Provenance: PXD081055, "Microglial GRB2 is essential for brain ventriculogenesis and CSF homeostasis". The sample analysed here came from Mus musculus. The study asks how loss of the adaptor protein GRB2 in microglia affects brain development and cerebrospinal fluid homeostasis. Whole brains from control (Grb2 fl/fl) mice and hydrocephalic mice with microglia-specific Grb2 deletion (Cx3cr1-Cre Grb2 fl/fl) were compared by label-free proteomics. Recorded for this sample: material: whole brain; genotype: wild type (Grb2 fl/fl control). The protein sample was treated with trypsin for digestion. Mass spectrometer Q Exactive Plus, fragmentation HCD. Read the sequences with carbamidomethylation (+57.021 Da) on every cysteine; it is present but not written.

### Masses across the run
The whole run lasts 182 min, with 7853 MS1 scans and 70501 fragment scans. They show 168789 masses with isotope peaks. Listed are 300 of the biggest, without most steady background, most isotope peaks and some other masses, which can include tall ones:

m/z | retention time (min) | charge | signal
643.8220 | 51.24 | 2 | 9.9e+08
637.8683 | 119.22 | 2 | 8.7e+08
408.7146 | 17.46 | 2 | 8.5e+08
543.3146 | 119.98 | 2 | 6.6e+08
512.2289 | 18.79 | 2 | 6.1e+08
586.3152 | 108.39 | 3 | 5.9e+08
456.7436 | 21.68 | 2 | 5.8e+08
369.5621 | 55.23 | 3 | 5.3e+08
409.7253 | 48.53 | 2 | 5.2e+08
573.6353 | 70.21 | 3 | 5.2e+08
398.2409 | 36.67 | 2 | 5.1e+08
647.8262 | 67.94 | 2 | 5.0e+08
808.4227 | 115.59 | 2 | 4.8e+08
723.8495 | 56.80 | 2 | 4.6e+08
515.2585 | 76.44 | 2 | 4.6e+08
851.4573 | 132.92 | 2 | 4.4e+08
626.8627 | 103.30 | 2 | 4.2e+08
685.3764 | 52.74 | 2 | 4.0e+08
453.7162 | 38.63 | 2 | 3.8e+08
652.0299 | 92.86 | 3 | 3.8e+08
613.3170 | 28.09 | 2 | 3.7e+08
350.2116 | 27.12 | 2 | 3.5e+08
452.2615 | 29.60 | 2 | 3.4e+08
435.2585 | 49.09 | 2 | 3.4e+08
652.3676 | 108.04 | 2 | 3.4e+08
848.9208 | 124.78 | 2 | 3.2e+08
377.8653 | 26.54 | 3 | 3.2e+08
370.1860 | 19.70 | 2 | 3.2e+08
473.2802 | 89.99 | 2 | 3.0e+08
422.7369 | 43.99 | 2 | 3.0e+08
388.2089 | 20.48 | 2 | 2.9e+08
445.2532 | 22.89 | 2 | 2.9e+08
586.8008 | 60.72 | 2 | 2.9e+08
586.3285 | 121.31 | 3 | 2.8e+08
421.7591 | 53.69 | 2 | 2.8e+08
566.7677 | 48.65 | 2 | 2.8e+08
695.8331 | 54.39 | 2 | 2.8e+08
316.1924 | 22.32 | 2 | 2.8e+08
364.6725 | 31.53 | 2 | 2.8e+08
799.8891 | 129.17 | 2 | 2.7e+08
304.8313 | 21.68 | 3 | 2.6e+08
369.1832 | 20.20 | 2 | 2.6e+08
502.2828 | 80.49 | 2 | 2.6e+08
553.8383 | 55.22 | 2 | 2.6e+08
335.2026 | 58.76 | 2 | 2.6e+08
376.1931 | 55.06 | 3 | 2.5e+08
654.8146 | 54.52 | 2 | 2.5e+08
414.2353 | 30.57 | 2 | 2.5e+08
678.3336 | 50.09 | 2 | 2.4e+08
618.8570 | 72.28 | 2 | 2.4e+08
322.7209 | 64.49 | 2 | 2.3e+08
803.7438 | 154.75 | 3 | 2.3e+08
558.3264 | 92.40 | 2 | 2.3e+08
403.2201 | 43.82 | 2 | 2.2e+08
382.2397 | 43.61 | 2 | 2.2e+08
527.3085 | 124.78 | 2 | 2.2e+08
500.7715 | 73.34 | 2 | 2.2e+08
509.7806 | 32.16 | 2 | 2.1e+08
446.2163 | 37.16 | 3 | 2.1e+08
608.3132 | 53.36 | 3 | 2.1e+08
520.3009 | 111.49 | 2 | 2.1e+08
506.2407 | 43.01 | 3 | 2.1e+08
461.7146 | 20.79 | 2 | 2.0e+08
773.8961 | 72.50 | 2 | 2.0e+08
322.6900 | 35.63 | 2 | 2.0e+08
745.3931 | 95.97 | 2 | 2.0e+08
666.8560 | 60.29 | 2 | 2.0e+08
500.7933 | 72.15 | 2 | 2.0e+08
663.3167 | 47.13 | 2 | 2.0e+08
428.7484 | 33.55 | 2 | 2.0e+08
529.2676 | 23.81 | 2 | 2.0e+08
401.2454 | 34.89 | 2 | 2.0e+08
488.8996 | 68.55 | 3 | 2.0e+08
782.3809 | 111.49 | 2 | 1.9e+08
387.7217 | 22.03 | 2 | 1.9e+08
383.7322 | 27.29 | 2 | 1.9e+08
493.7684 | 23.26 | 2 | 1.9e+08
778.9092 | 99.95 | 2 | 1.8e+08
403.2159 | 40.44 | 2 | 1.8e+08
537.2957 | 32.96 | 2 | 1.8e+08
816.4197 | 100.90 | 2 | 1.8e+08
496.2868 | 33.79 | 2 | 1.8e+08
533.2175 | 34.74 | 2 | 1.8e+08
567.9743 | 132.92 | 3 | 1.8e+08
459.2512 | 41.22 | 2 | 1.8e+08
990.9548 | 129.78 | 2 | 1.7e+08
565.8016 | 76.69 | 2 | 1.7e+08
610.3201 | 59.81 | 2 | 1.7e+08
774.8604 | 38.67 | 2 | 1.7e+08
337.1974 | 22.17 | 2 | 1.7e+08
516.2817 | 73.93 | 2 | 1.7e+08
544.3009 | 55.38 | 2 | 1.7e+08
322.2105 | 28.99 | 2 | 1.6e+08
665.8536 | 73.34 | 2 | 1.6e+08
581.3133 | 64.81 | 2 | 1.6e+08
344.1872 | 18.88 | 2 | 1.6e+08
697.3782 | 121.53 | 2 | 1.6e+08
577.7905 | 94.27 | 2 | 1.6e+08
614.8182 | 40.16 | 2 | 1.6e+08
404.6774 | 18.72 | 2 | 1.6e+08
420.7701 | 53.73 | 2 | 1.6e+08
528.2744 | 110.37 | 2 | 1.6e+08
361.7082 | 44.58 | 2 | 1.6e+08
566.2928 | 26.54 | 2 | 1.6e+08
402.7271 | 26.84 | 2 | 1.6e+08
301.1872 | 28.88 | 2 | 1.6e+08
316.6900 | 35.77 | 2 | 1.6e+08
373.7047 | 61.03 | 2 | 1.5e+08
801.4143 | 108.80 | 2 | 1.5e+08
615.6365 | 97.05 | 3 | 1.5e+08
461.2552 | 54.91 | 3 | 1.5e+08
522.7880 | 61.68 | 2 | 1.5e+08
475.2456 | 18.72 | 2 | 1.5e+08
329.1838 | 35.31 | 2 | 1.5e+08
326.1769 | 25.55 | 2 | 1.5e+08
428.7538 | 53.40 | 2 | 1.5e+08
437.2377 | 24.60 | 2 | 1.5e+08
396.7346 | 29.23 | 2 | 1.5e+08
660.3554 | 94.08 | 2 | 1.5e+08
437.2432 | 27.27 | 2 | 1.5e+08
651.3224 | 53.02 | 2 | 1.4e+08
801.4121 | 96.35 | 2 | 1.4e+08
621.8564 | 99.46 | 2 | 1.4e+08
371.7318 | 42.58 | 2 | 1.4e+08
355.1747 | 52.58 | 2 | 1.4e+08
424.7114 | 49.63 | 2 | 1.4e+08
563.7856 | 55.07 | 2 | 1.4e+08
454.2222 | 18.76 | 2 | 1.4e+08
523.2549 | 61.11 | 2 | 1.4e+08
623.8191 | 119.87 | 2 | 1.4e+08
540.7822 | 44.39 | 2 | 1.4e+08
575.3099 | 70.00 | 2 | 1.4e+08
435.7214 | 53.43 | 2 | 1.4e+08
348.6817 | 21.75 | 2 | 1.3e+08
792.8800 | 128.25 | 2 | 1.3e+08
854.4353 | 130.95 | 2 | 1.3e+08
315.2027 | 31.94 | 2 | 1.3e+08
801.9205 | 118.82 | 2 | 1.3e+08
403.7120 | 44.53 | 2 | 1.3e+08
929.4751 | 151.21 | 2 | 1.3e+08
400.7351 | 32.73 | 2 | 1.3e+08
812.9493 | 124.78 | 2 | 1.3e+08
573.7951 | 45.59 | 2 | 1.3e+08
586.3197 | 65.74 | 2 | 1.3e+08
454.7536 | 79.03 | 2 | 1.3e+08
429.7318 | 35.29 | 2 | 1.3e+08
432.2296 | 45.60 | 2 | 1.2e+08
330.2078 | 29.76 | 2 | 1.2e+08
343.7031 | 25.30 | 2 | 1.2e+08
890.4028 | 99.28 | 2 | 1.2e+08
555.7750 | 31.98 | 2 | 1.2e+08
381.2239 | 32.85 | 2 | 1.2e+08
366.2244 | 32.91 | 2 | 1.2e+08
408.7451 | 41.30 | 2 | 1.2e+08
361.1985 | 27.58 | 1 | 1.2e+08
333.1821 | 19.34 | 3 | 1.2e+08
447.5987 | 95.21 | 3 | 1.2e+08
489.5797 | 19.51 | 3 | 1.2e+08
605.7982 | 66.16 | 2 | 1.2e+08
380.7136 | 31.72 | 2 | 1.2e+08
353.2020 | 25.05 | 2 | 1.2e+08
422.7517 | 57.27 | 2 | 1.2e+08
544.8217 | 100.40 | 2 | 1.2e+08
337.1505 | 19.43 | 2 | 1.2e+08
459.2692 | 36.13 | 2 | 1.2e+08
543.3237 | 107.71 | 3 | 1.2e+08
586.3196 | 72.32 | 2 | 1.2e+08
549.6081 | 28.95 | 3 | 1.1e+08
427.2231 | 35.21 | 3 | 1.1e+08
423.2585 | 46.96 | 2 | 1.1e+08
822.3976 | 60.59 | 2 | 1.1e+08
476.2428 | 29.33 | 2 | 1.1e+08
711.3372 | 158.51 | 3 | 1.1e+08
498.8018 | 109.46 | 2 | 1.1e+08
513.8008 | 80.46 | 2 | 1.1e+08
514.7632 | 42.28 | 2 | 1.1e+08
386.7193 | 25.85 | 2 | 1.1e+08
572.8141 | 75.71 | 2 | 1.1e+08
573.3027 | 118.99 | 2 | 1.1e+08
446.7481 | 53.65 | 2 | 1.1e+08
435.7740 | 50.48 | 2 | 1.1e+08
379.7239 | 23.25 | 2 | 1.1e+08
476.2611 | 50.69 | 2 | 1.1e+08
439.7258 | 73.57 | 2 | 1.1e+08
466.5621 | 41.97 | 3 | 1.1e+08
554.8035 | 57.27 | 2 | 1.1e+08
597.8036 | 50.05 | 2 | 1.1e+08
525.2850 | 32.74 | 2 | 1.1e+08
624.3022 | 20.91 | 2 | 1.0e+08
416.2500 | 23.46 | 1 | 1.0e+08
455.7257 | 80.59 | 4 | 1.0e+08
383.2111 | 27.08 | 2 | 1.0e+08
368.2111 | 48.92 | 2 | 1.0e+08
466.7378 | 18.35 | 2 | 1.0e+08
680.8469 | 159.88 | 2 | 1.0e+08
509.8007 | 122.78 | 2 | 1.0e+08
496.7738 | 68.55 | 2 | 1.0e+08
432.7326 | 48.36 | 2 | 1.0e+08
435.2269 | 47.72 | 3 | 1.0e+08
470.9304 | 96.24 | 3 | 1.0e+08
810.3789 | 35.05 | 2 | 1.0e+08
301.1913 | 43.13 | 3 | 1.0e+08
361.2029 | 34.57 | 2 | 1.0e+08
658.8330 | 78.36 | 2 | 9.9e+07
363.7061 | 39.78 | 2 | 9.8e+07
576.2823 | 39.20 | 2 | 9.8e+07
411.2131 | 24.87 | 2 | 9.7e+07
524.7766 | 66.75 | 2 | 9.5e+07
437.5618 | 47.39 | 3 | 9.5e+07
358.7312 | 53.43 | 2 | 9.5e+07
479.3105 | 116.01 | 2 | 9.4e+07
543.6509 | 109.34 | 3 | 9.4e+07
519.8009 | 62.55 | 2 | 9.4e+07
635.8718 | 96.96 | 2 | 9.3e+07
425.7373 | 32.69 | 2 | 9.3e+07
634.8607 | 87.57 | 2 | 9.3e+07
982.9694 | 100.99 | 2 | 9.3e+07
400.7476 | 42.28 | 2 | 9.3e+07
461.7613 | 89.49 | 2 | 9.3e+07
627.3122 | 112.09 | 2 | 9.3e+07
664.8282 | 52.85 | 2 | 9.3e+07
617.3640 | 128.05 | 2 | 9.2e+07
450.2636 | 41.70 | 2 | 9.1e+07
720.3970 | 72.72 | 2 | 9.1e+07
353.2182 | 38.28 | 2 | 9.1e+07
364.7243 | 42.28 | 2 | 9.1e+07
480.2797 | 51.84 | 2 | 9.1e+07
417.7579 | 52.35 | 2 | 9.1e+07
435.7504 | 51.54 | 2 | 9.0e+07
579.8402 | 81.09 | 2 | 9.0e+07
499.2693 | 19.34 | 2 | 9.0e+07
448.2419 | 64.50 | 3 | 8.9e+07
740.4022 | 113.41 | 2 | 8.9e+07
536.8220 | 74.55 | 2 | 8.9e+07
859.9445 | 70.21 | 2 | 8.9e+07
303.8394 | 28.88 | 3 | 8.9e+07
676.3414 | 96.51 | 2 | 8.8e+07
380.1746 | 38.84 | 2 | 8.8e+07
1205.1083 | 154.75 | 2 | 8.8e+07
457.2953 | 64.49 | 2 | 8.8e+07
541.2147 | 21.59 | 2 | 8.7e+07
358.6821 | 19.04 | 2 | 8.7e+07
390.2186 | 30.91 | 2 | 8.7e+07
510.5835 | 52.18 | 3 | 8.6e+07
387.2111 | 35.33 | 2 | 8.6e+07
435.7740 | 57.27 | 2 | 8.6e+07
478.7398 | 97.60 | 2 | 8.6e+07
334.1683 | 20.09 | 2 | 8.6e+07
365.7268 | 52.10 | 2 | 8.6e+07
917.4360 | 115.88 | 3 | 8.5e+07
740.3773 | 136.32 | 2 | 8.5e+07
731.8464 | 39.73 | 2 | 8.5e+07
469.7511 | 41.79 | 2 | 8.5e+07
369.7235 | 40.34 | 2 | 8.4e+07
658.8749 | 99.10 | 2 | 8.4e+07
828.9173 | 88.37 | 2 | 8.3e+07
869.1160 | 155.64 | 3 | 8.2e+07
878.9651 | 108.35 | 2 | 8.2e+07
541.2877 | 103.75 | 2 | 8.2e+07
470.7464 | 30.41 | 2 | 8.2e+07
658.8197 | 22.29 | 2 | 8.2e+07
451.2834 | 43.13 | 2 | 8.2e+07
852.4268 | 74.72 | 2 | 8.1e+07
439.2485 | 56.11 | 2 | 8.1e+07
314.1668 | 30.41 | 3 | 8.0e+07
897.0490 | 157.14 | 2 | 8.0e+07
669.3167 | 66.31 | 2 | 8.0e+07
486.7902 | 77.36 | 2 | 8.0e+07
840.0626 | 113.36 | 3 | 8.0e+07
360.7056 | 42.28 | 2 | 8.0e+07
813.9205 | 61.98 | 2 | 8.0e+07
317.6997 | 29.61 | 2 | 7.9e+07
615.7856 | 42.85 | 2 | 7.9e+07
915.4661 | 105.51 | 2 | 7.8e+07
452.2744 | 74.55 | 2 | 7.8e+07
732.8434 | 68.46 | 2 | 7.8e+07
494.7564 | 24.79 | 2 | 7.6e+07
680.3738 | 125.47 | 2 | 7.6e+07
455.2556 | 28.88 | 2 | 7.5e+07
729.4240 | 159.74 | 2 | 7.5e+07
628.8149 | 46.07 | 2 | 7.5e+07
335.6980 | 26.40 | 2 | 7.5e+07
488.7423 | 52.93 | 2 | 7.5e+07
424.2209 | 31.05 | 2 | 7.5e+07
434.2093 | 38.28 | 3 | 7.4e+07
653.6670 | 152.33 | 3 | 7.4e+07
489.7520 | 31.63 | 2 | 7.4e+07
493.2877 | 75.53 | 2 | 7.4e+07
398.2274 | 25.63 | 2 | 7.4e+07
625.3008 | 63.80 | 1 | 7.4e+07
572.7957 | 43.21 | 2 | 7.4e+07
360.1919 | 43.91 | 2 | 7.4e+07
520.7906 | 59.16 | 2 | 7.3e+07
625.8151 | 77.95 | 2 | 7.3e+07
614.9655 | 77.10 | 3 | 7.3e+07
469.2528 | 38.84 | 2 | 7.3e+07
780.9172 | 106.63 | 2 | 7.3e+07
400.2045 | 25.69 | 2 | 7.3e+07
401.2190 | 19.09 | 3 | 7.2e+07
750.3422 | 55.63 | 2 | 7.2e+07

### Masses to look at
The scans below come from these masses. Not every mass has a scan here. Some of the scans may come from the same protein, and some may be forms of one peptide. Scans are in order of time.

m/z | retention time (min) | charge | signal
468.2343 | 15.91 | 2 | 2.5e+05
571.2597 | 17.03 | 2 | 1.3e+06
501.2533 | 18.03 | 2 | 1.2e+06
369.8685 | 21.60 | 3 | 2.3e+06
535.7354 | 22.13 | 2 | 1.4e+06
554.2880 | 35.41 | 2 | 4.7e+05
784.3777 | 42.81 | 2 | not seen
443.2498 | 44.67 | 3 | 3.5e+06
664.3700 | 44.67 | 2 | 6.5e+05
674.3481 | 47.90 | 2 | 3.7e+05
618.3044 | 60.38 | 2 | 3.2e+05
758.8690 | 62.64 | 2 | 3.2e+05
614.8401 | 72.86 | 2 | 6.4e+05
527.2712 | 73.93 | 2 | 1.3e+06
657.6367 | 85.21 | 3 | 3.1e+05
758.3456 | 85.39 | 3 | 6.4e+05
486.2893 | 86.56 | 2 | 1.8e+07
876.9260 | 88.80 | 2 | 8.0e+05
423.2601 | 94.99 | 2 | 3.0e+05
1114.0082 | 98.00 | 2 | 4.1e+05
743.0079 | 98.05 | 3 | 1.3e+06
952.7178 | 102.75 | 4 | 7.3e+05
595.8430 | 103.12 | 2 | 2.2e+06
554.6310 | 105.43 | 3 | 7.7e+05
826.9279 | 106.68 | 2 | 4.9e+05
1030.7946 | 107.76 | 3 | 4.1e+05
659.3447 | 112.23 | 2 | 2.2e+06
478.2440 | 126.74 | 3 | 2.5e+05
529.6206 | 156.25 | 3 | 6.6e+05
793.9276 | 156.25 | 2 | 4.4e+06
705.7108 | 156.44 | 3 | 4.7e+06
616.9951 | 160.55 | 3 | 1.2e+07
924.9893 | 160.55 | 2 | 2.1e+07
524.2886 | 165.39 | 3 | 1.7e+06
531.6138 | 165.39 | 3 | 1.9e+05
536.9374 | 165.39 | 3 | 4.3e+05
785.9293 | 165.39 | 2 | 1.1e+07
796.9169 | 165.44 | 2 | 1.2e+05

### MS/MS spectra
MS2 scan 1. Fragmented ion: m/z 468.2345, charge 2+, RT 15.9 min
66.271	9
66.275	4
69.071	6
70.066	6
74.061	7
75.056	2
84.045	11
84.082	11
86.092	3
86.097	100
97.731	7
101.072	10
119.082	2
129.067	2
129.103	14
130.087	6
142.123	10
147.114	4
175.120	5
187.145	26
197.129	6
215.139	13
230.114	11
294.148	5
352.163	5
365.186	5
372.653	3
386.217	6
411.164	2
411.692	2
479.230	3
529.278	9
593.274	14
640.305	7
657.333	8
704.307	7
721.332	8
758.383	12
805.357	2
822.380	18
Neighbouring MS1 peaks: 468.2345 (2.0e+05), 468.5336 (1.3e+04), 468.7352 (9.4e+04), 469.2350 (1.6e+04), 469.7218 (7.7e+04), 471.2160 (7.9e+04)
Top candidate: ITQNNAM(ox)K (almost certain, 99%)
Fragment annotation:
immonium T 74.061
immonium Q-NH3 84.045
immonium K-NH3 84.082
immonium L/I 86.097
immonium Q 101.072
y1-H2O 129.103
y1-NH3 130.087
y1 147.114
a2 187.145
b2-H2O 197.129
b2 215.139
int TQ 230.114
y2 294.148
y3 365.186
y7++ 411.692
y4 479.230
y5-CH4SO 529.278
y5 593.274
y6-CH4SO 657.333
y6-NH3 704.307
y6 721.332
y7-CH4SO 758.383
y7-NH3 805.357
y7 822.380

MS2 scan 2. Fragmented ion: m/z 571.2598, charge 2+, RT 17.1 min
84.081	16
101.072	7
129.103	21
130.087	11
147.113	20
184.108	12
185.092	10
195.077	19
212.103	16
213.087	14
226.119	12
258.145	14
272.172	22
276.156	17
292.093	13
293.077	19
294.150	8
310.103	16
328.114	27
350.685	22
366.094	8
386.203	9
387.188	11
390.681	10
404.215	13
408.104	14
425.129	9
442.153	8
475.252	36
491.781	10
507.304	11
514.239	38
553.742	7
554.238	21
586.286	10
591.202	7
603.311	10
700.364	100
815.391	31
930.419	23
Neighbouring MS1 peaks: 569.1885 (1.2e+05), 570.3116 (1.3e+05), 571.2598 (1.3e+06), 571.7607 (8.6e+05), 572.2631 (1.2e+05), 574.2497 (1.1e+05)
Top candidate: NPDDPQAQEK (almost certain, 99%)
Fragment annotation:
immonium K-NH3 84.081
immonium Q 101.072
y1-H2O 129.103
y1-NH3 130.087
y1 147.113
a2 184.108
int PD-CO 185.092
b2-NH3 195.077
b2 212.103
int PD 213.087
int PQ 226.119
y2-H2O 258.145
y2 276.156
b3-NH3 310.103
int PDD 328.114
y6++ 350.685
y3-H2O 386.203
y3-NH3 387.188
y3 404.215
b4-NH3 425.129
b4 442.153
y4 475.252
y9++ 514.239
y5-NH3 586.286
y5 603.311
y6 700.364
y7 815.391
y8 930.419

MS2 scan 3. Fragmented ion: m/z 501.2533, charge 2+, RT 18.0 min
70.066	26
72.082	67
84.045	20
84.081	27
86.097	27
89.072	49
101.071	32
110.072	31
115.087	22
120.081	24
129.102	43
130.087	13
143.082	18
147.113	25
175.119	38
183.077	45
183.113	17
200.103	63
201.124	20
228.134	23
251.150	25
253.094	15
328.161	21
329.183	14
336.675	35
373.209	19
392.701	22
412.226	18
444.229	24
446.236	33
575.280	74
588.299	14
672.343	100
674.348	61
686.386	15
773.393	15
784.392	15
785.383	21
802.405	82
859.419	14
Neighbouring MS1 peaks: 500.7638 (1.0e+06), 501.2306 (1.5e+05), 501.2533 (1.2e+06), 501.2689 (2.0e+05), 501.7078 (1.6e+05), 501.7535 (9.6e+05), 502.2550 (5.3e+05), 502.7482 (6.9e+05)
Top candidate: AQQVEAAER (almost certain, 99%)
Fragment annotation:
immonium V 72.082
immonium E-H2O 84.045
immonium Q 101.071
int AA-CO 115.087
int AA 143.082
y1 175.119
b2-NH3 183.077
b2 200.103
int QV 228.134
b3 328.161
y7-H2O++ 392.701
y4 446.236
y5 575.280
y6 674.348
y7-H2O 784.392
y7-NH3 785.383
y7 802.405

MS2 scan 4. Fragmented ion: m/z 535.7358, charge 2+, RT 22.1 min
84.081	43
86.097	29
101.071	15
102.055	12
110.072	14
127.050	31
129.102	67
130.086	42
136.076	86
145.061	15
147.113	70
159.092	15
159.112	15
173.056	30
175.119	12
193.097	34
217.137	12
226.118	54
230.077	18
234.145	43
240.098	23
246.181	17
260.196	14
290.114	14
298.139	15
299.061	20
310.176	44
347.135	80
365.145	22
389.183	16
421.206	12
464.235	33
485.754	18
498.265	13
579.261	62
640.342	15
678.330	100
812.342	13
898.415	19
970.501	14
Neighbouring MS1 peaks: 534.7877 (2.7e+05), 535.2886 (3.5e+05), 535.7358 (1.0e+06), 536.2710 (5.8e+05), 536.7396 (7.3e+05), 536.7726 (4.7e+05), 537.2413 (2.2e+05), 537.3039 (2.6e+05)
Top candidate: GDGYVDTESK (almost certain, 99%)
Fragment annotation:
immonium K-NH3 84.081
immonium E 102.055
y1-H2O 129.102
y1-NH3 130.086
immonium Y 136.076
a2 145.061
y1 147.113
b2 173.056
b3 230.077
y2 234.145
y4 464.235
y5 579.261
y6 678.330
y8 898.415

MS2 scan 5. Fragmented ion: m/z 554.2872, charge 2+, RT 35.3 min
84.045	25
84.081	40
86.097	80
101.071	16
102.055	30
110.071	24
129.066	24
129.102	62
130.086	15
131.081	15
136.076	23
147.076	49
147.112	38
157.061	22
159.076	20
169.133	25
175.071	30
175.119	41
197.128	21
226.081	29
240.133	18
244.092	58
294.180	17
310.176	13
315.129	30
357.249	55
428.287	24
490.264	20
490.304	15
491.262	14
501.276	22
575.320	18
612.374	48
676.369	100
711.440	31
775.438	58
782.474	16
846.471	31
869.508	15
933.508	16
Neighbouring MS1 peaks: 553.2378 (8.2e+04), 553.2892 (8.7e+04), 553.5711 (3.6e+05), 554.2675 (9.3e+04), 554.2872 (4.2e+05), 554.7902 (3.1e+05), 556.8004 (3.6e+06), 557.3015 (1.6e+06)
Top candidate: SSSAVTM(ox)APIK (almost certain, 99%)
Fragment annotation:
immonium K-NH3 84.081
immonium L/I 86.097
y1-H2O 129.102
y1-NH3 130.086
int SA-CO 131.081
a2 147.076
y1 147.112
b2-H2O 157.061
int SA 159.076
b2 175.071
b3-H2O 244.092
b4-H2O 315.129
y3 357.249
y4 428.287
y5 575.320
y6-CH4SO 612.374
y6 676.369
y7-CH4SO 711.440
y7 775.438
y8-CH4SO 782.474
y8 846.471
y9-CH4SO 869.508
y9 933.508

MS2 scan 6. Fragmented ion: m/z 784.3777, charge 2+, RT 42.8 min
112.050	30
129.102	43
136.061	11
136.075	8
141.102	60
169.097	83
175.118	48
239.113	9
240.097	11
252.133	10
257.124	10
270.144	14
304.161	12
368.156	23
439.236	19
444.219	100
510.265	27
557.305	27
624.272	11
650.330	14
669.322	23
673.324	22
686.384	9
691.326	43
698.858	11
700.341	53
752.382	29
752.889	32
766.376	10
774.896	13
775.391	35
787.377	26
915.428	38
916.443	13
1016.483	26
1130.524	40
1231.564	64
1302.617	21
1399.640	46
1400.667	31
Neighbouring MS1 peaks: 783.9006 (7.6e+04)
Top candidate: PAPATNTQNYATYR (almost certain, 99%)
Fragment annotation:
immonium Y 136.075
a2 141.102
b2 169.097
y1 175.118
int PAT-H2O 252.133
int PAT 270.144
y3 439.236
y4 510.265
y5 673.324
y12-H2O++ 691.326
y12++ 700.341
y6 787.377
y7 915.428
y8 1016.483
y9 1130.524
y10 1231.564
y11 1302.617
y12 1399.640

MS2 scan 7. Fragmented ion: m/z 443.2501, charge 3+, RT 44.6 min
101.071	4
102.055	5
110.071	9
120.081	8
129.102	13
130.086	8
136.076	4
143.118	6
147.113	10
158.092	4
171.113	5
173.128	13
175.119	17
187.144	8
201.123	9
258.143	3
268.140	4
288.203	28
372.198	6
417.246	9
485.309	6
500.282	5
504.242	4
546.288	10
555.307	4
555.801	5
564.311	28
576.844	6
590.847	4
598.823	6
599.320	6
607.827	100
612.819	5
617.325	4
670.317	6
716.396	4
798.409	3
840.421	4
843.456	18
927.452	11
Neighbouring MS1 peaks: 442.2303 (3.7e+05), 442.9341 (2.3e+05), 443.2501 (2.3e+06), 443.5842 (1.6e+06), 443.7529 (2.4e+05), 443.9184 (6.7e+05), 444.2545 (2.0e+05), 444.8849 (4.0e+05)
Top candidate: LSQRPTVEELR (almost certain, 99%)
Fragment annotation:
immonium Q 101.071
immonium E 102.055
y1-NH3 158.092
a2 173.128
y1 175.119
b2 201.123
y2 288.203
int SQR 372.198
y3 417.246
y8++ 500.282
y4 546.288
y9-H2O++ 555.307
y9-NH3++ 555.801
y9++ 564.311
y10-H2O++ 598.823
y10-NH3++ 599.320
y10++ 607.827
y7 843.456

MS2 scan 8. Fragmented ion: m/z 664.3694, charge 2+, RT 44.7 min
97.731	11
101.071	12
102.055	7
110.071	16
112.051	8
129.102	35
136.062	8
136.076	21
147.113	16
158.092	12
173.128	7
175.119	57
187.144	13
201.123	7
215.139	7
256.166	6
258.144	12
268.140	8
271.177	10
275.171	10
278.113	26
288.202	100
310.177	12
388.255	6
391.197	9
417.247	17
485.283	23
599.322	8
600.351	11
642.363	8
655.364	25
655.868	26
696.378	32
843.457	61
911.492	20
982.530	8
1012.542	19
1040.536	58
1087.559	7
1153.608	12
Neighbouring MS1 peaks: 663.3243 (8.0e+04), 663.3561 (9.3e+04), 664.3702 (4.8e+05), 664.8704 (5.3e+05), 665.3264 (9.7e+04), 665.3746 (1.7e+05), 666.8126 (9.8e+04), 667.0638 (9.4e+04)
The same neutral mass as scan 7, in a different charge state and at about the same time. The peaks in common include that scan's b2, y1, y2, y3 and y7.
Top candidate: LSQRPTVEELR (almost certain, 99%)
Fragment annotation:
immonium Q 101.071
immonium E 102.055
y1-NH3 158.092
a2 173.128
y1 175.119
b2 201.123
y2-NH3 271.177
y2 288.202
y3 417.247
b4 485.283
precursor-H2O++ 655.364
precursor-H2O++ isotope 655.868
y7 843.457
b8 911.492
y8-NH3 982.530
a9 1012.542
b9 1040.536

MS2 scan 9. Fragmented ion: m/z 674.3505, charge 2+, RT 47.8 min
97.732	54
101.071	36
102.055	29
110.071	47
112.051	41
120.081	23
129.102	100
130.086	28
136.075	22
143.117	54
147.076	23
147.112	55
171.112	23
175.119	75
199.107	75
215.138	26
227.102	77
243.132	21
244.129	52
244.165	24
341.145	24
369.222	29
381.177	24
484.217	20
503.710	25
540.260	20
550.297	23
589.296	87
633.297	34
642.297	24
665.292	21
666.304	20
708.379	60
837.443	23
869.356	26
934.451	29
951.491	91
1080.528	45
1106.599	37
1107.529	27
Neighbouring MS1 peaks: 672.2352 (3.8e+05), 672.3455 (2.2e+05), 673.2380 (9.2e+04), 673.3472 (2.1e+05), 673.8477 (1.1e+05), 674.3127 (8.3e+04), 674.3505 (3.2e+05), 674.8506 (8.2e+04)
Top candidate: AVPENSTVQQFK (almost certain, 99%)
Fragment annotation:
immonium Q 101.071
immonium E 102.055
immonium F 120.081
y1-H2O 129.102
y1-NH3 130.086
a2 143.117
y1 147.112
b2 171.112
int PEN 341.145
y4 550.297
y10++ 589.296
y7 837.443
y8-NH3 934.451
y8 951.491
y9 1080.528

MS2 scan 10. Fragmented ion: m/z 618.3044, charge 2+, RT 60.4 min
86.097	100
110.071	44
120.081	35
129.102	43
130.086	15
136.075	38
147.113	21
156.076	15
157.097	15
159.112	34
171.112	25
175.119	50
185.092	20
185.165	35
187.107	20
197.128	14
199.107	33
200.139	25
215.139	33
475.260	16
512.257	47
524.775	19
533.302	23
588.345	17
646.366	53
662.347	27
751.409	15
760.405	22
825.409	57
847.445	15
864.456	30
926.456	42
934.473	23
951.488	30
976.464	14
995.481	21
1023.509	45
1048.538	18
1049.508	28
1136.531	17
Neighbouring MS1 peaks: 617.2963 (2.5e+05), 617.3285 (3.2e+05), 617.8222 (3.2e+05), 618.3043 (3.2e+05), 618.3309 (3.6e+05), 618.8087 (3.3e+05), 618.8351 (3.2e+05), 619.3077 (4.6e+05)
Top candidate: VSDSSNPFLNR (almost certain, 99%)
Fragment annotation:
immonium L/I 86.097
immonium F 120.081
a2 159.112
y1 175.119
b2 187.107
y5 646.366
y6 760.405
y7 847.445
y8 934.473
y9 1049.508
y10 1136.531

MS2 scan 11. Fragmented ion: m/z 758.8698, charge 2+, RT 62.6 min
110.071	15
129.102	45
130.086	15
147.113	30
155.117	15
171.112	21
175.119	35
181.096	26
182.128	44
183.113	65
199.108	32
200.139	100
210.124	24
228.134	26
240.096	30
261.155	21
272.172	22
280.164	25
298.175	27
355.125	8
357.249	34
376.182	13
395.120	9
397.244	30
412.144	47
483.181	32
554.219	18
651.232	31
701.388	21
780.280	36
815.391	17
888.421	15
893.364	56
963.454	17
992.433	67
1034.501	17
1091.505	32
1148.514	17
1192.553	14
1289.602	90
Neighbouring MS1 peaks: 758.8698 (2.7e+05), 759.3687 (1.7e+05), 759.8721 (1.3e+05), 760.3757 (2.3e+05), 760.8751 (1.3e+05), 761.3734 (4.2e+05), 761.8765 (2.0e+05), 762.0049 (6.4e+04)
Top candidate: QVPTVVIECDDNK (almost certain, 99%)
Fragment annotation:
y1-H2O 129.102
y1-NH3 130.086
y1 147.113
int PT-CO 171.112
int PT-H2O 181.096
int PT 199.108
a2 200.139
b2-H2O 210.124
b2 228.134
y2 261.155
int VPT-H2O 280.164
int VPT 298.175
y3 376.182
int VPTV 397.244
y5 651.232
y6 780.280
y7 893.364
y8 992.433
y9 1091.505
y10 1192.553
y11 1289.602

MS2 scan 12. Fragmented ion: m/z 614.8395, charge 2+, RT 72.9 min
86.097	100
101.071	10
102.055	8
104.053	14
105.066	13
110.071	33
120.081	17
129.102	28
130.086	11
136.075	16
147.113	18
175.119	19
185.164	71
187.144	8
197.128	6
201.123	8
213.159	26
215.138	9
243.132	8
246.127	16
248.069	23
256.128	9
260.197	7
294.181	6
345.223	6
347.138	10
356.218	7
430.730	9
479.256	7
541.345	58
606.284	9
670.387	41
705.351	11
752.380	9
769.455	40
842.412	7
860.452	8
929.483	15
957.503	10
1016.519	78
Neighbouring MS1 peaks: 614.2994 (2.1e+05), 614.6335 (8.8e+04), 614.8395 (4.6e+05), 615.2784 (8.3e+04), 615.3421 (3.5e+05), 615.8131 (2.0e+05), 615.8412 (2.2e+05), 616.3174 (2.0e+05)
Top candidate: LVSCVEPVGLR (almost certain, 99%)
Fragment annotation:
immonium L/I 86.097
immonium E 102.055
y1 175.119
a2 185.164
int PV 197.128
b2 213.159
int SC 248.069
y3 345.223
int VSC 347.138
y5 541.345
y6 670.387
y7 769.455
y8 929.483
y9 1016.519

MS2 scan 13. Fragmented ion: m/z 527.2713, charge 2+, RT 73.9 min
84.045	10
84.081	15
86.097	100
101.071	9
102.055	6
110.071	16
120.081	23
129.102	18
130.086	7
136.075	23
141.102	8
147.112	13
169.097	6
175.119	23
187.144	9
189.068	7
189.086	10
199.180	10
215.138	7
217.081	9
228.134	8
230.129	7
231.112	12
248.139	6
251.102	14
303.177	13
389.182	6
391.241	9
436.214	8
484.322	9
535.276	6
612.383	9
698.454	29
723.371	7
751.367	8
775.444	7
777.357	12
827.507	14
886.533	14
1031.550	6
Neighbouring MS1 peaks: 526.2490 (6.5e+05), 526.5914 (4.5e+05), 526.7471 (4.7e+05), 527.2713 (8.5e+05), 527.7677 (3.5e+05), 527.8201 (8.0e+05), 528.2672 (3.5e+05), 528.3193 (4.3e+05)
Top candidate: DYYQIVPR (almost certain, 99%)
Fragment annotation:
immonium Q-NH3 84.045
immonium L/I 86.097
immonium Q 101.071
immonium Y 136.075
y1 175.119
a2 251.102
y4 484.322
y5 612.383
y6 775.444

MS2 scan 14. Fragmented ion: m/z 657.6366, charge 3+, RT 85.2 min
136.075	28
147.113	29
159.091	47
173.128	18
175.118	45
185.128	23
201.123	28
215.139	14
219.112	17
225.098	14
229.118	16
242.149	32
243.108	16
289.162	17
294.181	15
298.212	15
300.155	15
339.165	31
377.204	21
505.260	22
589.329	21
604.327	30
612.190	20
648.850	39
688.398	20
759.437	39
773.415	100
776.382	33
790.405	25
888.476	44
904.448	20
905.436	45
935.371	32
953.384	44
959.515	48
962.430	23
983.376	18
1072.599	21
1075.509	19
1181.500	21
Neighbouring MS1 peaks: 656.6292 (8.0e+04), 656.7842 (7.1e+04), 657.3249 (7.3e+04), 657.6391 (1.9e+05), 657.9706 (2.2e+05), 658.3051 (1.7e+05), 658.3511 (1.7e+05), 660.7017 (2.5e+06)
Top candidate: ELVHDDEDIDWVQTEK (highly likely, 90%)
Fragment annotation:
y1 147.113
immonium W 159.091
a2 215.139
y3 377.204
y4 505.260
y5 604.327
y6 790.405
y7 905.436
b8-H2O 935.371
b8 953.384
b10 1181.500

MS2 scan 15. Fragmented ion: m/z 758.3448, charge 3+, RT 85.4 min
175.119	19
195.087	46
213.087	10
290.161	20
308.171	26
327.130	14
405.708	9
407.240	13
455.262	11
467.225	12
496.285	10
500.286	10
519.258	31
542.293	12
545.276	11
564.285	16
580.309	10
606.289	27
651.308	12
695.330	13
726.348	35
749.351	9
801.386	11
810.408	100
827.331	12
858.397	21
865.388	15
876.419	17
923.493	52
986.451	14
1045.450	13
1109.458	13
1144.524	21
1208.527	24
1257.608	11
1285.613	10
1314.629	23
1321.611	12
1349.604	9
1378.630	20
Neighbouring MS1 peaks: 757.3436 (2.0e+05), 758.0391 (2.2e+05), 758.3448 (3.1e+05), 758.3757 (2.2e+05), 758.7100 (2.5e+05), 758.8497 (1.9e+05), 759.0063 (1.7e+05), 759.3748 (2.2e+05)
Top candidate: TVHDMDQFGQQQYDIYER (highly likely, 90%)
Fragment annotation:
y1 175.119
y3 467.225
y4 580.309
y5 695.330
b7 827.331
y6 858.397
y7 986.451

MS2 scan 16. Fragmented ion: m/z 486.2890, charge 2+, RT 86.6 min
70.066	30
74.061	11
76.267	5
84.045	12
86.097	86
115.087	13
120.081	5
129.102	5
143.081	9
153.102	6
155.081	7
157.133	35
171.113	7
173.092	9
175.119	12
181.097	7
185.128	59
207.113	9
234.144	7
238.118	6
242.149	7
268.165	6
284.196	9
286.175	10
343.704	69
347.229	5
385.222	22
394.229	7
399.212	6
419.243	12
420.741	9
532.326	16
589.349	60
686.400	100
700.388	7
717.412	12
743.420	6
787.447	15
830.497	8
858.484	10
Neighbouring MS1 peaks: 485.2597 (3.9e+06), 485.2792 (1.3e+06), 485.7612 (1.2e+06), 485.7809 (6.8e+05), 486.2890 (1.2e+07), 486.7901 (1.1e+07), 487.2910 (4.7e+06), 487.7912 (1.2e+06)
Top candidate: LATPGLMIR (almost certain, 99%)
Fragment annotation:
immonium P 70.066
immonium T 74.061
immonium L/I 86.097
int PG 155.081
a2 157.133
int GL 171.113
int AT 173.092
y1 175.119
b2 185.128
b3-H2O 268.165
b3 286.175
y6++ 343.704
y7-H2O++ 385.222
y7++ 394.229
y3 419.243
y8-H2O++ 420.741
y4 532.326
y5 589.349
y6 686.400
y7 787.447
y8 858.484

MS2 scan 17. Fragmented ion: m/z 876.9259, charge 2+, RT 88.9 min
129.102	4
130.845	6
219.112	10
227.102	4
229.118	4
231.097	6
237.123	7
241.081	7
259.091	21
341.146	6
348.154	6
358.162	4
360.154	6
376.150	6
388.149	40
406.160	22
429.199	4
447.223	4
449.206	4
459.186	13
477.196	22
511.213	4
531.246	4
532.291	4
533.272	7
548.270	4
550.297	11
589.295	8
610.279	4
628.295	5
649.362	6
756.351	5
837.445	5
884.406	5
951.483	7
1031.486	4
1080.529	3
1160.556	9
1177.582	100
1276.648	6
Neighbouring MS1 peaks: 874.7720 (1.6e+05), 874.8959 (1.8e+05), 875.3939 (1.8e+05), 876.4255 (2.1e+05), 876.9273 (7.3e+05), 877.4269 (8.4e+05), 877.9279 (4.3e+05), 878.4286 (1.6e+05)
Relative to scan 9, the neutral mass is about 405.15 Da heavier. Recurring here: that scan's y4, y7, y8, y9 and y10++.
Top candidate: EEFAVPENSTVQQFK (almost certain, 99%)
Fragment annotation:
y1-H2O 129.102
int FA 219.112
int PE 227.102
a2 231.097
b2-H2O 241.081
b2 259.091
int PEN 341.146
int EFA 348.154
b3-H2O 388.149
b3 406.160
int EFAV 447.223
b4-H2O 459.186
b4 477.196
y4-NH3 533.272
y4 550.297
y10++ 589.295
int PENSTV 628.295
y5 649.362
y7 837.445
y8 951.483
y9 1080.529
y10-NH3 1160.556
y10 1177.582
y11 1276.648

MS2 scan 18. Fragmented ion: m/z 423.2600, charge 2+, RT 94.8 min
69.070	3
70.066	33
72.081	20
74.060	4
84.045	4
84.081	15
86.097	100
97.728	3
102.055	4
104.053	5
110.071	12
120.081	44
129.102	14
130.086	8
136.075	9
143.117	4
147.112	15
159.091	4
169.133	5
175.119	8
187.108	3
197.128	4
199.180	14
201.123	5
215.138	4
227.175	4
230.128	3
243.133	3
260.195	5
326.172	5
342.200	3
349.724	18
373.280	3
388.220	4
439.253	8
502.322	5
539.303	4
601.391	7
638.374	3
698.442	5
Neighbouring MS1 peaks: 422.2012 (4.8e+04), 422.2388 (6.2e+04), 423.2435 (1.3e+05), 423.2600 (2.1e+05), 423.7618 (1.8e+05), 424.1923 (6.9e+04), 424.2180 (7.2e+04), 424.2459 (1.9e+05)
Top candidate: FPVELIK (about even, 50%); else FPVEIIK (about even, 50%)
These differ only by I and L, which have the same mass.
Fragment annotation (top candidate):
immonium P 70.066
immonium V 72.081
immonium E-H2O 84.045
immonium K-NH3 84.081
immonium L/I 86.097
immonium E 102.055
immonium F 120.081
y1-H2O 129.102
y1-NH3 130.086
y1 147.112
int PV-CO 169.133
int PV 197.128
int LI-CO 199.180
int EL-CO 215.138
int LI 227.175
int EL 243.133
y2 260.195
int PVE 326.172
int VEL 342.200
y6++ 349.724
y3 373.280
int PVEL 439.253
y4 502.322
y5 601.391
y6 698.442

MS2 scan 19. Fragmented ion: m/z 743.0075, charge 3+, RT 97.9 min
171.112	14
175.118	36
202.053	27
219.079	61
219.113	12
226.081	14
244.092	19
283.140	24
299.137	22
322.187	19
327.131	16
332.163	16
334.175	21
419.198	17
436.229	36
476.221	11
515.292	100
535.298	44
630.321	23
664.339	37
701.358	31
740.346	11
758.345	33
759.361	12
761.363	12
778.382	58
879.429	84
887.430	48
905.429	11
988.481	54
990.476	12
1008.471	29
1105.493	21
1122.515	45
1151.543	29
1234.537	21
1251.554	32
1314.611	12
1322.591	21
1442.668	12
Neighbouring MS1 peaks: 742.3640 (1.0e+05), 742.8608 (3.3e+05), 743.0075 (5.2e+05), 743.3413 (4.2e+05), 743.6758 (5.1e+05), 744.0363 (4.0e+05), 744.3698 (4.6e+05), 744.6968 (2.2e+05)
Top candidate: AM(ox)LSGPGQFAENETNEVNFR (almost certain, 99%)
Fragment annotation:
y1 175.118
b2 219.079
int FA 219.113
int EN-H2O 226.081
int EN 244.092
int PGQ 283.140
y2 322.187
b3 332.163
b4 419.198
y3 436.229
b5 476.221
y4 535.298
y5 664.339
b8 758.345
y6-NH3 761.363
y6 778.382
y7 879.429
y8 1008.471
b11 1105.493
y9 1122.515
y10-NH3 1234.537
y10 1251.554
y11 1322.591

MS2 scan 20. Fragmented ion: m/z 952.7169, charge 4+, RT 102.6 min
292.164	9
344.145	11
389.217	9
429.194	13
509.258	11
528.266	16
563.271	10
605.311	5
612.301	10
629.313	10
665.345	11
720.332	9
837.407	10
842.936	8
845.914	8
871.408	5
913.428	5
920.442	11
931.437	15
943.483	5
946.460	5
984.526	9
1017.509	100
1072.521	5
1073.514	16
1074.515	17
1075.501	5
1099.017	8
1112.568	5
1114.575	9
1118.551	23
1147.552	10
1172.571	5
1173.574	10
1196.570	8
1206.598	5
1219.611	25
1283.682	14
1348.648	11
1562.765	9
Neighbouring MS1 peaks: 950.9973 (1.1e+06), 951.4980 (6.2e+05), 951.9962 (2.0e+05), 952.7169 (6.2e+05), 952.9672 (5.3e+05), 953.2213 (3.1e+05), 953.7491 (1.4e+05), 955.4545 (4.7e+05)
Top candidate: ALDEVTSSQPPPPPPPPPPTQEAQETTPSLDEELSK picked at isotope +1 (highly likely, 85%)
Fragment annotation:
int PPP 292.164
int DEV 344.145
int PPPP 389.217
b4 429.194
y9++ 509.258
b5 528.266
y5 605.311
b6 629.313
y6 720.332
b9-H2O 913.428
y8 920.442
b9 931.437
y9 1017.509
y20++ 1099.017
y10 1118.551
y21++ 1147.552
y11 1219.611
y12 1348.648

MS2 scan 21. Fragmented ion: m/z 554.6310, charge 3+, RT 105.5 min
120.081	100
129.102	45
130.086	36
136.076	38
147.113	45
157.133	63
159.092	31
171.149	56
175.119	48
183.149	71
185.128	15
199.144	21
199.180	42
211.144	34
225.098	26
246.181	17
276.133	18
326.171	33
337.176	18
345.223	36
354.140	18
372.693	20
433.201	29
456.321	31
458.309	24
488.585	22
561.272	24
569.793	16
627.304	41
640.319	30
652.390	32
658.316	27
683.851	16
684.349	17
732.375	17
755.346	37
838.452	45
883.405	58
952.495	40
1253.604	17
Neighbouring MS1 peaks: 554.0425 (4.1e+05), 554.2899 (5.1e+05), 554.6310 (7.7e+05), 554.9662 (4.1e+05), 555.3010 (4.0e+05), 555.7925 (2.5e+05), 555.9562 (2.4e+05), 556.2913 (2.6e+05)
Top candidate: VVPLDWNGEGHIGLR (almost certain, 99%)
Fragment annotation:
immonium W 159.092
a2 171.149
y1 175.119
b2 199.144
int PLD 326.171
y3 345.223
y4 458.309
y13+++ 488.585
y10-NH3++ 561.272
y10++ 569.793
y11++ 627.304
y6 652.390
y12++ 683.851
y12++ isotope 684.349
y13++ 732.375
y8 838.452
y9 952.495
y11 1253.604

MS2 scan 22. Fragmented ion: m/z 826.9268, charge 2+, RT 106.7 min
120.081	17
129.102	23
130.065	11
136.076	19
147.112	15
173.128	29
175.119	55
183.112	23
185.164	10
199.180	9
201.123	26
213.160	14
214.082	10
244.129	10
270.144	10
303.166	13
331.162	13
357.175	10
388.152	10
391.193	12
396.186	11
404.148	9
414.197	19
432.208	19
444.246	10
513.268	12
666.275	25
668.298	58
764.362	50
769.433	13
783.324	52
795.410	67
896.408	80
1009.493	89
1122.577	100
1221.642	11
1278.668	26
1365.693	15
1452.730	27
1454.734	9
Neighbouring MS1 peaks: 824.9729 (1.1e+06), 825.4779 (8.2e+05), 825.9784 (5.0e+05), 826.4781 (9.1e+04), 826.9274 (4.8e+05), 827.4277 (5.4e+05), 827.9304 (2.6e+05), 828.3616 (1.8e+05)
Top candidate: VTSSGVLLLDNYTDR (almost certain, 99%)
Fragment annotation:
immonium Y 136.076
a2 173.128
y1 175.119
b2-H2O 183.112
int VL-CO 185.164
b2 201.123
int VL 213.160
int SGV 244.129
b3-H2O 270.144
int SSGV 331.162
b4-H2O 357.175
y3 391.193
b5-H2O 414.197
b5 432.208
b6-H2O 513.268
y5 668.298
y6 783.324
y7 896.408
y8 1009.493
y9 1122.577
y10 1221.642
y11 1278.668
y12 1365.693
y13 1452.730

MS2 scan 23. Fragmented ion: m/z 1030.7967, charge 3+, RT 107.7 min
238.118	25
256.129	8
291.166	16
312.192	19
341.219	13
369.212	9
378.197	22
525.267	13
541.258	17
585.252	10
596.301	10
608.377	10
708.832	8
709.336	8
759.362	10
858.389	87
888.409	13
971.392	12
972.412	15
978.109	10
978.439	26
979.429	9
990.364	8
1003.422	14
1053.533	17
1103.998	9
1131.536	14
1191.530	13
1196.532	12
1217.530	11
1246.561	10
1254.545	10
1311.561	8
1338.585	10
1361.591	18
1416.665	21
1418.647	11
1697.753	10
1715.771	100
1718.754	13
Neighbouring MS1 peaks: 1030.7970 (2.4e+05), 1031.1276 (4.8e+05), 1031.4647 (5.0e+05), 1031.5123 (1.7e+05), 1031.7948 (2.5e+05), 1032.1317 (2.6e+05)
Top candidate: ASPITNDGEDEFVPSDGLDKDEYAFSSGK (almost certain, 99%)
Fragment annotation:
b3-H2O 238.118
b3 256.129
y3 291.166
int PIT 312.192
a4 341.219
b4 369.212
y4 378.197
y5 525.267
int PITND 541.258
int PSDGLD 585.252
y6 596.301
y13++ 708.832
y13++ isotope 709.336
y7 759.362
y16++ 858.389
y8 888.409
y27+++ 978.109
y27+++ isotope 978.439
y9 1003.422
y10 1131.536
y22++ 1196.532
y11 1246.561
y25++ 1361.591
y13 1416.665
y16-H2O 1697.753
y16 1715.771

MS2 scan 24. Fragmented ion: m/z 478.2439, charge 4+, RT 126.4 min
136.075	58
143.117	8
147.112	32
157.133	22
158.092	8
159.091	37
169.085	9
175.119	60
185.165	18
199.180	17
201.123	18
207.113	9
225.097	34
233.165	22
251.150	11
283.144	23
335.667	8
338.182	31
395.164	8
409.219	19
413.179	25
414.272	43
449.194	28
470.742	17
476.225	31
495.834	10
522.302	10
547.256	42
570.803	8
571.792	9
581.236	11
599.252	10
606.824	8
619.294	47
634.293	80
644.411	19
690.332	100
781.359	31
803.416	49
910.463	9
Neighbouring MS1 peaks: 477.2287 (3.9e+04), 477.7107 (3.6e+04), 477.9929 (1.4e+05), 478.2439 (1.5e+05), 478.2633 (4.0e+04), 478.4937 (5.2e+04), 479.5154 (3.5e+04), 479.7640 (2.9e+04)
Top candidate: none found
Part of the spectrum fits: SSHTWVALSHIAGLCNR (4+), giving y1 175.119, b4 413.179, y3 449.194, y5 619.294, y6 690.332, y7 803.416

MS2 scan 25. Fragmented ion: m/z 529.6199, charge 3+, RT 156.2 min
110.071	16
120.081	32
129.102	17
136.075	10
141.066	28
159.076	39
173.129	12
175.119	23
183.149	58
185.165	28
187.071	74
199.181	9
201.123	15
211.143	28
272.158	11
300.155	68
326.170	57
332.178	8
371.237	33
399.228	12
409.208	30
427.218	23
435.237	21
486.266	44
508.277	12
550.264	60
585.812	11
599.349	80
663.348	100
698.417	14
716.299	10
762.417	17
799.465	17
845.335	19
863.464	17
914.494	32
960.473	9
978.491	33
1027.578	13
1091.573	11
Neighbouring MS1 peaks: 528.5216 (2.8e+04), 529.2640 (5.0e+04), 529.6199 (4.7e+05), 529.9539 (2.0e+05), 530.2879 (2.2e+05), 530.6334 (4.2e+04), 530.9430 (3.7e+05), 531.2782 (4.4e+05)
Top candidate: GELVPLDTVLDM(ox)LR (almost certain, 99%)
Fragment annotation:
a2 159.076
int TV-CO 173.129
y1 175.119
int PL-CO 183.149
b2 187.071
int TV 201.123
int PL 211.143
a3 272.158
b3 300.155
int PLD 326.170
y5++ 332.178
y3-CH4SO 371.237
b4 399.228
int PLDT 427.218
y3 435.237
y4-CH4SO 486.266
y4 550.264
y10-H2O++ 585.812
y5-CH4SO 599.349
y5 663.348
y6-CH4SO 698.417
y6 762.417
y7-CH4SO 799.465
y7 863.464
y8-CH4SO 914.494
y8-H2O 960.473
y8 978.491
y9-CH4SO 1027.578
y9 1091.573

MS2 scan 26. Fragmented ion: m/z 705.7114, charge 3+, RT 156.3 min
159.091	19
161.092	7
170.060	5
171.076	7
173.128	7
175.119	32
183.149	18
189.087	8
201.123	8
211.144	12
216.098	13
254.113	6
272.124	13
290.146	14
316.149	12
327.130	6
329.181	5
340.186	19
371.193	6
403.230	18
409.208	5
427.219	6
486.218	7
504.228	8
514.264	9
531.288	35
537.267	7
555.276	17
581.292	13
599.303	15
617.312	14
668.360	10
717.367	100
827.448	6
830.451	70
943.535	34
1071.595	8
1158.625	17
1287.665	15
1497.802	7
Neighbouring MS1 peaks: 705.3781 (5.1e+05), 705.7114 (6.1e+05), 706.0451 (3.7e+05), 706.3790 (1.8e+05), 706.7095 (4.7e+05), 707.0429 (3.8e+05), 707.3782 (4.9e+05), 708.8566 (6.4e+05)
Top candidate: TSTVDLPIESQLLWQLDR picked at isotope +1 (highly likely, 90%)
Fragment annotation:
immonium W 159.091
a2 161.092
b2-H2O 171.076
int TV-CO 173.128
y1 175.119
int LP-CO 183.149
b2 189.087
int TV 201.123
int LP 211.144
int SQ 216.098
b3-H2O 272.124
y2 290.146
int TVD 316.149
int SQL 329.181
int PIE 340.186
b4-H2O 371.193
y3 403.230
int PIES 427.219
b5-H2O 486.218
b5 504.228
y4-NH3 514.264
y4 531.288
int PIESQ 555.276
b6-H2O 599.303
b6 617.312
int PIESQL 668.360
y5 717.367
b8 827.448
y6 830.451
y7 943.535
y8 1071.595
y9 1158.625
y10 1287.665
y12 1497.802

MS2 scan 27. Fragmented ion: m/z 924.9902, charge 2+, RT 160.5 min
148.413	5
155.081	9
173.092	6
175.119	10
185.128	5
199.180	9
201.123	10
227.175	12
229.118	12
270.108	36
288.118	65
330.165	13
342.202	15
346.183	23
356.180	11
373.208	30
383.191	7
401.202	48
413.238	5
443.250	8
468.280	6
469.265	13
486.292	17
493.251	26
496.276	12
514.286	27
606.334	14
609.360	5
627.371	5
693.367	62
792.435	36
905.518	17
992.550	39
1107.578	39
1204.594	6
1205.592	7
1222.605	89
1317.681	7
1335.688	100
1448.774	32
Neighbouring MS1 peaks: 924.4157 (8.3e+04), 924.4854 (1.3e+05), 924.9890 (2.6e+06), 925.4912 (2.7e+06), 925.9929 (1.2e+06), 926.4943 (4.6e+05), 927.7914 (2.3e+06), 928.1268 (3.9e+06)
Top candidate: ATDLLLDDSLVSLFGNR (almost certain, 99%)
Fragment annotation:
b2-H2O 155.081
b2 173.092
y1 175.119
int LL-CO 199.180
int SL 201.123
int LL 227.175
int DL 229.118
b3-H2O 270.108
b3 288.118
int TDL 330.165
int DLL 342.202
y3 346.183
a4 373.208
b4-H2O 383.191
b4 401.202
int TDLL 443.250
a5 486.292
y4 493.251
b5-H2O 496.276
b5 514.286
y5 606.334
b6-H2O 609.360
b6 627.371
y6 693.367
y7 792.435
y8 905.518
y9 992.550
y10 1107.578
y11-H2O 1204.594
y11-H2O isotope 1205.592
y11 1222.605
y12-H2O 1317.681
y12 1335.688
y13 1448.774

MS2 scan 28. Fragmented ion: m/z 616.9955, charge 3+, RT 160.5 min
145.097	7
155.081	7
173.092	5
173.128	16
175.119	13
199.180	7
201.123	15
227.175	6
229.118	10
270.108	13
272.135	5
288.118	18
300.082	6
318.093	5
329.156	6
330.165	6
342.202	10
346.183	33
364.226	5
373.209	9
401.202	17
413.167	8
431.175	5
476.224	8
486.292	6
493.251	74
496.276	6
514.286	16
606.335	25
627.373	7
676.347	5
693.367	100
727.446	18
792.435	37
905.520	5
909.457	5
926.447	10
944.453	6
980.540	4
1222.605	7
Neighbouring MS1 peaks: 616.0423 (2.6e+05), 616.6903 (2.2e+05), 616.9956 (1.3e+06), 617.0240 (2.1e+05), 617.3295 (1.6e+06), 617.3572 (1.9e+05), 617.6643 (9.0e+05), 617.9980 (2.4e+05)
The same neutral mass as scan 27, in a different charge state and at about the same time. Shared peaks include that scan's y1, y3, y4, y5, y6, y7, y8 and y11.
Top candidate: ATDLLLDDSLVSLFGNR (almost certain, 99%)
Fragment annotation:
a2 145.097
b2-H2O 155.081
b2 173.092
int SL-CO 173.128
y1 175.119
int LL-CO 199.180
int SL 201.123
int LL 227.175
int DL 229.118
b3-H2O 270.108
y2-NH3 272.135
b3 288.118
int DDS-H2O 300.082
int DDS 318.093
y3-NH3 329.156
int TDL 330.165
int DLL 342.202
y3 346.183
a4 373.209
b4 401.202
int LDDS 431.175
y4-NH3 476.224
a5 486.292
y4 493.251
b5-H2O 496.276
b5 514.286
y5 606.335
b6 627.373
y6-NH3 676.347
y6 693.367
y7 792.435
y8 905.520
b9-H2O 926.447
b9 944.453
y11 1222.605

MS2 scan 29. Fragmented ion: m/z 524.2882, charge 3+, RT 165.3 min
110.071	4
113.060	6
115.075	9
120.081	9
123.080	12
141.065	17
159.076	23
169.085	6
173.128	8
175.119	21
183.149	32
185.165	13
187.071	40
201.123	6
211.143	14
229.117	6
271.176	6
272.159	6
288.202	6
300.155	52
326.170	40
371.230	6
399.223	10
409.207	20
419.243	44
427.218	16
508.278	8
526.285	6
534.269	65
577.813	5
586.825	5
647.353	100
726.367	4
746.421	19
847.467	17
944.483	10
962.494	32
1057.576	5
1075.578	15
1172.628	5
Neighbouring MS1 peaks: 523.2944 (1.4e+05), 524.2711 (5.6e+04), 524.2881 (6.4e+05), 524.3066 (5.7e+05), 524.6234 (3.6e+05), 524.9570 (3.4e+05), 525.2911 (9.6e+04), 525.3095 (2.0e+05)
Relative to scan 25, this peptide measures about 16.00 Da lighter. The peaks in common include scan 25's b2, b3, b4 and y1. Moved by the same mass: scan 25's y3 to 419.243, y4 to 534.269, y5 to 647.353, y6 to 746.421, y7 to 847.467.
Top candidate: GELVPLDTVLDMLR (almost certain, 99%)
Fragment annotation:
a2 159.076
int TV-CO 173.128
y1 175.119
int PL-CO 183.149
b2 187.071
int TV 201.123
int PL 211.143
int LD 229.117
y2-NH3 271.176
a3 272.159
y2 288.202
b3 300.155
int PLD 326.170
a4 371.230
b4 399.223
y3 419.243
int PLDT 427.218
int PLDTV 526.285
y4 534.269
y10-H2O++ 577.813
y10++ 586.825
y5 647.353
y6 746.421
y7 847.467
y8-H2O 944.483
y8 962.494
y9-H2O 1057.576
y9 1075.578
y10 1172.628

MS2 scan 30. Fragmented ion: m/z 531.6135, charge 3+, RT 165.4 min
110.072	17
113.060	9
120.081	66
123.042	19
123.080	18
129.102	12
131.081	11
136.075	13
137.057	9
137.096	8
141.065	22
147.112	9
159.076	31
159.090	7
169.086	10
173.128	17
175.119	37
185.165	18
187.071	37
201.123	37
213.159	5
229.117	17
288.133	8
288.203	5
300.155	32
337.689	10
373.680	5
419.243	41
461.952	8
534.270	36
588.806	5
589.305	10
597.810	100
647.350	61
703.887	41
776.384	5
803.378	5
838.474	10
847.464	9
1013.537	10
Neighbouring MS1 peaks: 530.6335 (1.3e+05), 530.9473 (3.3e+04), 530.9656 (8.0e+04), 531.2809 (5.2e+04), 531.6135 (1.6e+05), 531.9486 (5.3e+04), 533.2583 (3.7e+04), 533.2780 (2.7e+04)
Compared with scan 29, the neutral mass is about 21.98 Da heavier. Recurring here: scan 29's b2, b3, y1, y2, y3, y4, y5 and y7. Shifted by that mass, divided by the ion's charge: that scan's y10++ to 597.810.
Top candidate: GELVPLDTVLDMLR and a sodium ion in place of a proton (+21.982 Da), position not fixed by the fragments (highly likely, 90%)
Fragment annotation:
a2 159.076
int TV-CO 173.128
y1 175.119
int LV-CO 185.165
b2 187.071
int TV 201.123
int LV 213.159
int LD 229.117
y2 288.203
b3 300.155
y3 419.243
y4 534.270
y10-H2O++ 588.806
y10++ 597.810
y5 647.350
y12++ 703.887
y7 847.464

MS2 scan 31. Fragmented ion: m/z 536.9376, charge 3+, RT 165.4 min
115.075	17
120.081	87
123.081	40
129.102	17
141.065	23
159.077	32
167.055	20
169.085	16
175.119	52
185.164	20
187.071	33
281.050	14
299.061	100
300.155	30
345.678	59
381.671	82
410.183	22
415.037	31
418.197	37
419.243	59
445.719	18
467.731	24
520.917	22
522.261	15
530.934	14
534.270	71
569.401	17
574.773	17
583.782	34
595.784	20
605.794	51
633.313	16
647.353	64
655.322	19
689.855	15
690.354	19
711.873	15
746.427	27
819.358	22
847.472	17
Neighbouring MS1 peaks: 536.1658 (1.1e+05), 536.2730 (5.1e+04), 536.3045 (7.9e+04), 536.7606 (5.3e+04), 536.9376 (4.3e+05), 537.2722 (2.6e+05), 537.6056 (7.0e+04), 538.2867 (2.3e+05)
Compared with scan 29, the neutral mass is about 37.95 Da heavier. The peaks in common include that scan's b2, b3, y1, y3, y4, y5, y6 and y7. Moved by the same mass, divided by the ion's charge: that scan's y10++ to 605.794.
Top candidate: GELVPLDTVLDMLR with a calcium ion in place of two protons (+37.947 Da); the site is not settled (highly likely, 90%)
Fragment annotation:
a2 159.077
y1 175.119
b2 187.071
b3 300.155
y3 419.243
precursor-H2O+++ 530.934
y4 534.270
y10++ 605.794
y5 647.353
y11++ 655.322
y12++ 711.873
y6 746.427
y7 847.472

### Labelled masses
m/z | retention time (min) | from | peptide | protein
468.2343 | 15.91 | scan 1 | ITQNNAM(ox)K | Snrpa
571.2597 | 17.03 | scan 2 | NPDDPQAQEK | Dnajb11
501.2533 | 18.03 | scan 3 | AQQVEAAER | Plec
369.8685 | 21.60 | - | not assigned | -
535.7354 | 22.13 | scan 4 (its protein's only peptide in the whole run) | GDGYVDTESK | Selenow (rests on one peptide)
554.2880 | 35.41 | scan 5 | SSSAVTM(ox)APIK | Prdx5
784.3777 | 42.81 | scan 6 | PAPATNTQNYATYR | Gria3
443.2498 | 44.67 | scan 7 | LSQRPTVEELR | Phactr1
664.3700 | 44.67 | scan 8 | LSQRPTVEELR | Phactr1
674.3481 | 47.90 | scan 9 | AVPENSTVQQFK | Ubqln2
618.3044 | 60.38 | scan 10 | VSDSSNPFLNR | Ca10
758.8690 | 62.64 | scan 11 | QVPTVVIECDDNK | Phactr1
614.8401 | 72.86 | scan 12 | LVSCVEPVGLR | Ppp6r2
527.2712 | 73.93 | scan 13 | DYYQIVPR | Poglut1
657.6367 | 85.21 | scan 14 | ELVHDDEDIDWVQTEK | Prkcz
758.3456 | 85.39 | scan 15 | TVHDMDQFGQQQYDIYER | Pkp4
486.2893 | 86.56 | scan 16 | LATPGLMIR | Atp1b2
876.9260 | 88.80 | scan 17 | EEFAVPENSTVQQFK | Ubqln2
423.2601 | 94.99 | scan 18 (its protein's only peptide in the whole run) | FPVELIK (I or L uncertain) | Amigo1 (rests on one peptide)
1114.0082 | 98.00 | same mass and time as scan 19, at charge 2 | AM(ox)LSGPGQFAENETNEVNFR | Eloc
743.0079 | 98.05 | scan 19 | AM(ox)LSGPGQFAENETNEVNFR | Eloc
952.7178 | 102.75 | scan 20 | ALDEVTSSQPPPPPPPPPPTQEAQETTPSLDEELSK picked at isotope +1 | Dbn1
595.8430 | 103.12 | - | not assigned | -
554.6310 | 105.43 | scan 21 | VVPLDWNGEGHIGLR | a variant or close relative of Cntnap2
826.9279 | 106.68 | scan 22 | VTSSGVLLLDNYTDR | Pde4b
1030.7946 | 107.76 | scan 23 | ASPITNDGEDEFVPSDGLDKDEYAFSSGK | Top2b
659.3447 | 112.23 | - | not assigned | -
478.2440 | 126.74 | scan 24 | not assigned | -
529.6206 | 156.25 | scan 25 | GELVPLDTVLDM(ox)LR | Ak1
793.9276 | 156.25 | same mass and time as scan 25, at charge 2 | GELVPLDTVLDM(ox)LR | Ak1
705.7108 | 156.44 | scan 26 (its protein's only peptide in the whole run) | TSTVDLPIESQLLWQLDR picked at isotope +1 | Hspa4 (rests on one peptide)
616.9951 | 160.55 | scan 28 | ATDLLLDDSLVSLFGNR | Prdx5
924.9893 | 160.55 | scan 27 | ATDLLLDDSLVSLFGNR | Prdx5
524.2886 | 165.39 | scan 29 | GELVPLDTVLDMLR | Ak1
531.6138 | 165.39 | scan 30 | GELVPLDTVLDMLR + a sodium ion in place of a proton (+21.982 Da) (site open) | Ak1
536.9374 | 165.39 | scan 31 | GELVPLDTVLDMLR and a calcium ion in place of two protons (+37.947 Da), position not fixed by the fragments | Ak1
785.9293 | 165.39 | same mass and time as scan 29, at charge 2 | GELVPLDTVLDMLR | Ak1
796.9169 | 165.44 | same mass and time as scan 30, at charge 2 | GELVPLDTVLDMLR + a sodium ion in place of a proton (+21.982 Da) (site open) | Ak1

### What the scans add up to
- Scans 5, 27 and 28: 2 peptides of Peroxiredoxin-5, mitochondrial (Prdx5, P99029). These scans cover residues 43-53 and 156-172 of its 210 residues.
- Scans 7, 8 and 11: 2 peptides of Phosphatase and actin regulator 1 (Phactr1, Q2M3X8). These scans cover residues 364-376 and 504-514 of its 580 residues.
- Scans 9 and 17: 2 peptides of Ubiquilin-2 (Ubqln2, Q9QZM0). These scans cover residues 44-58 of its 638 residues.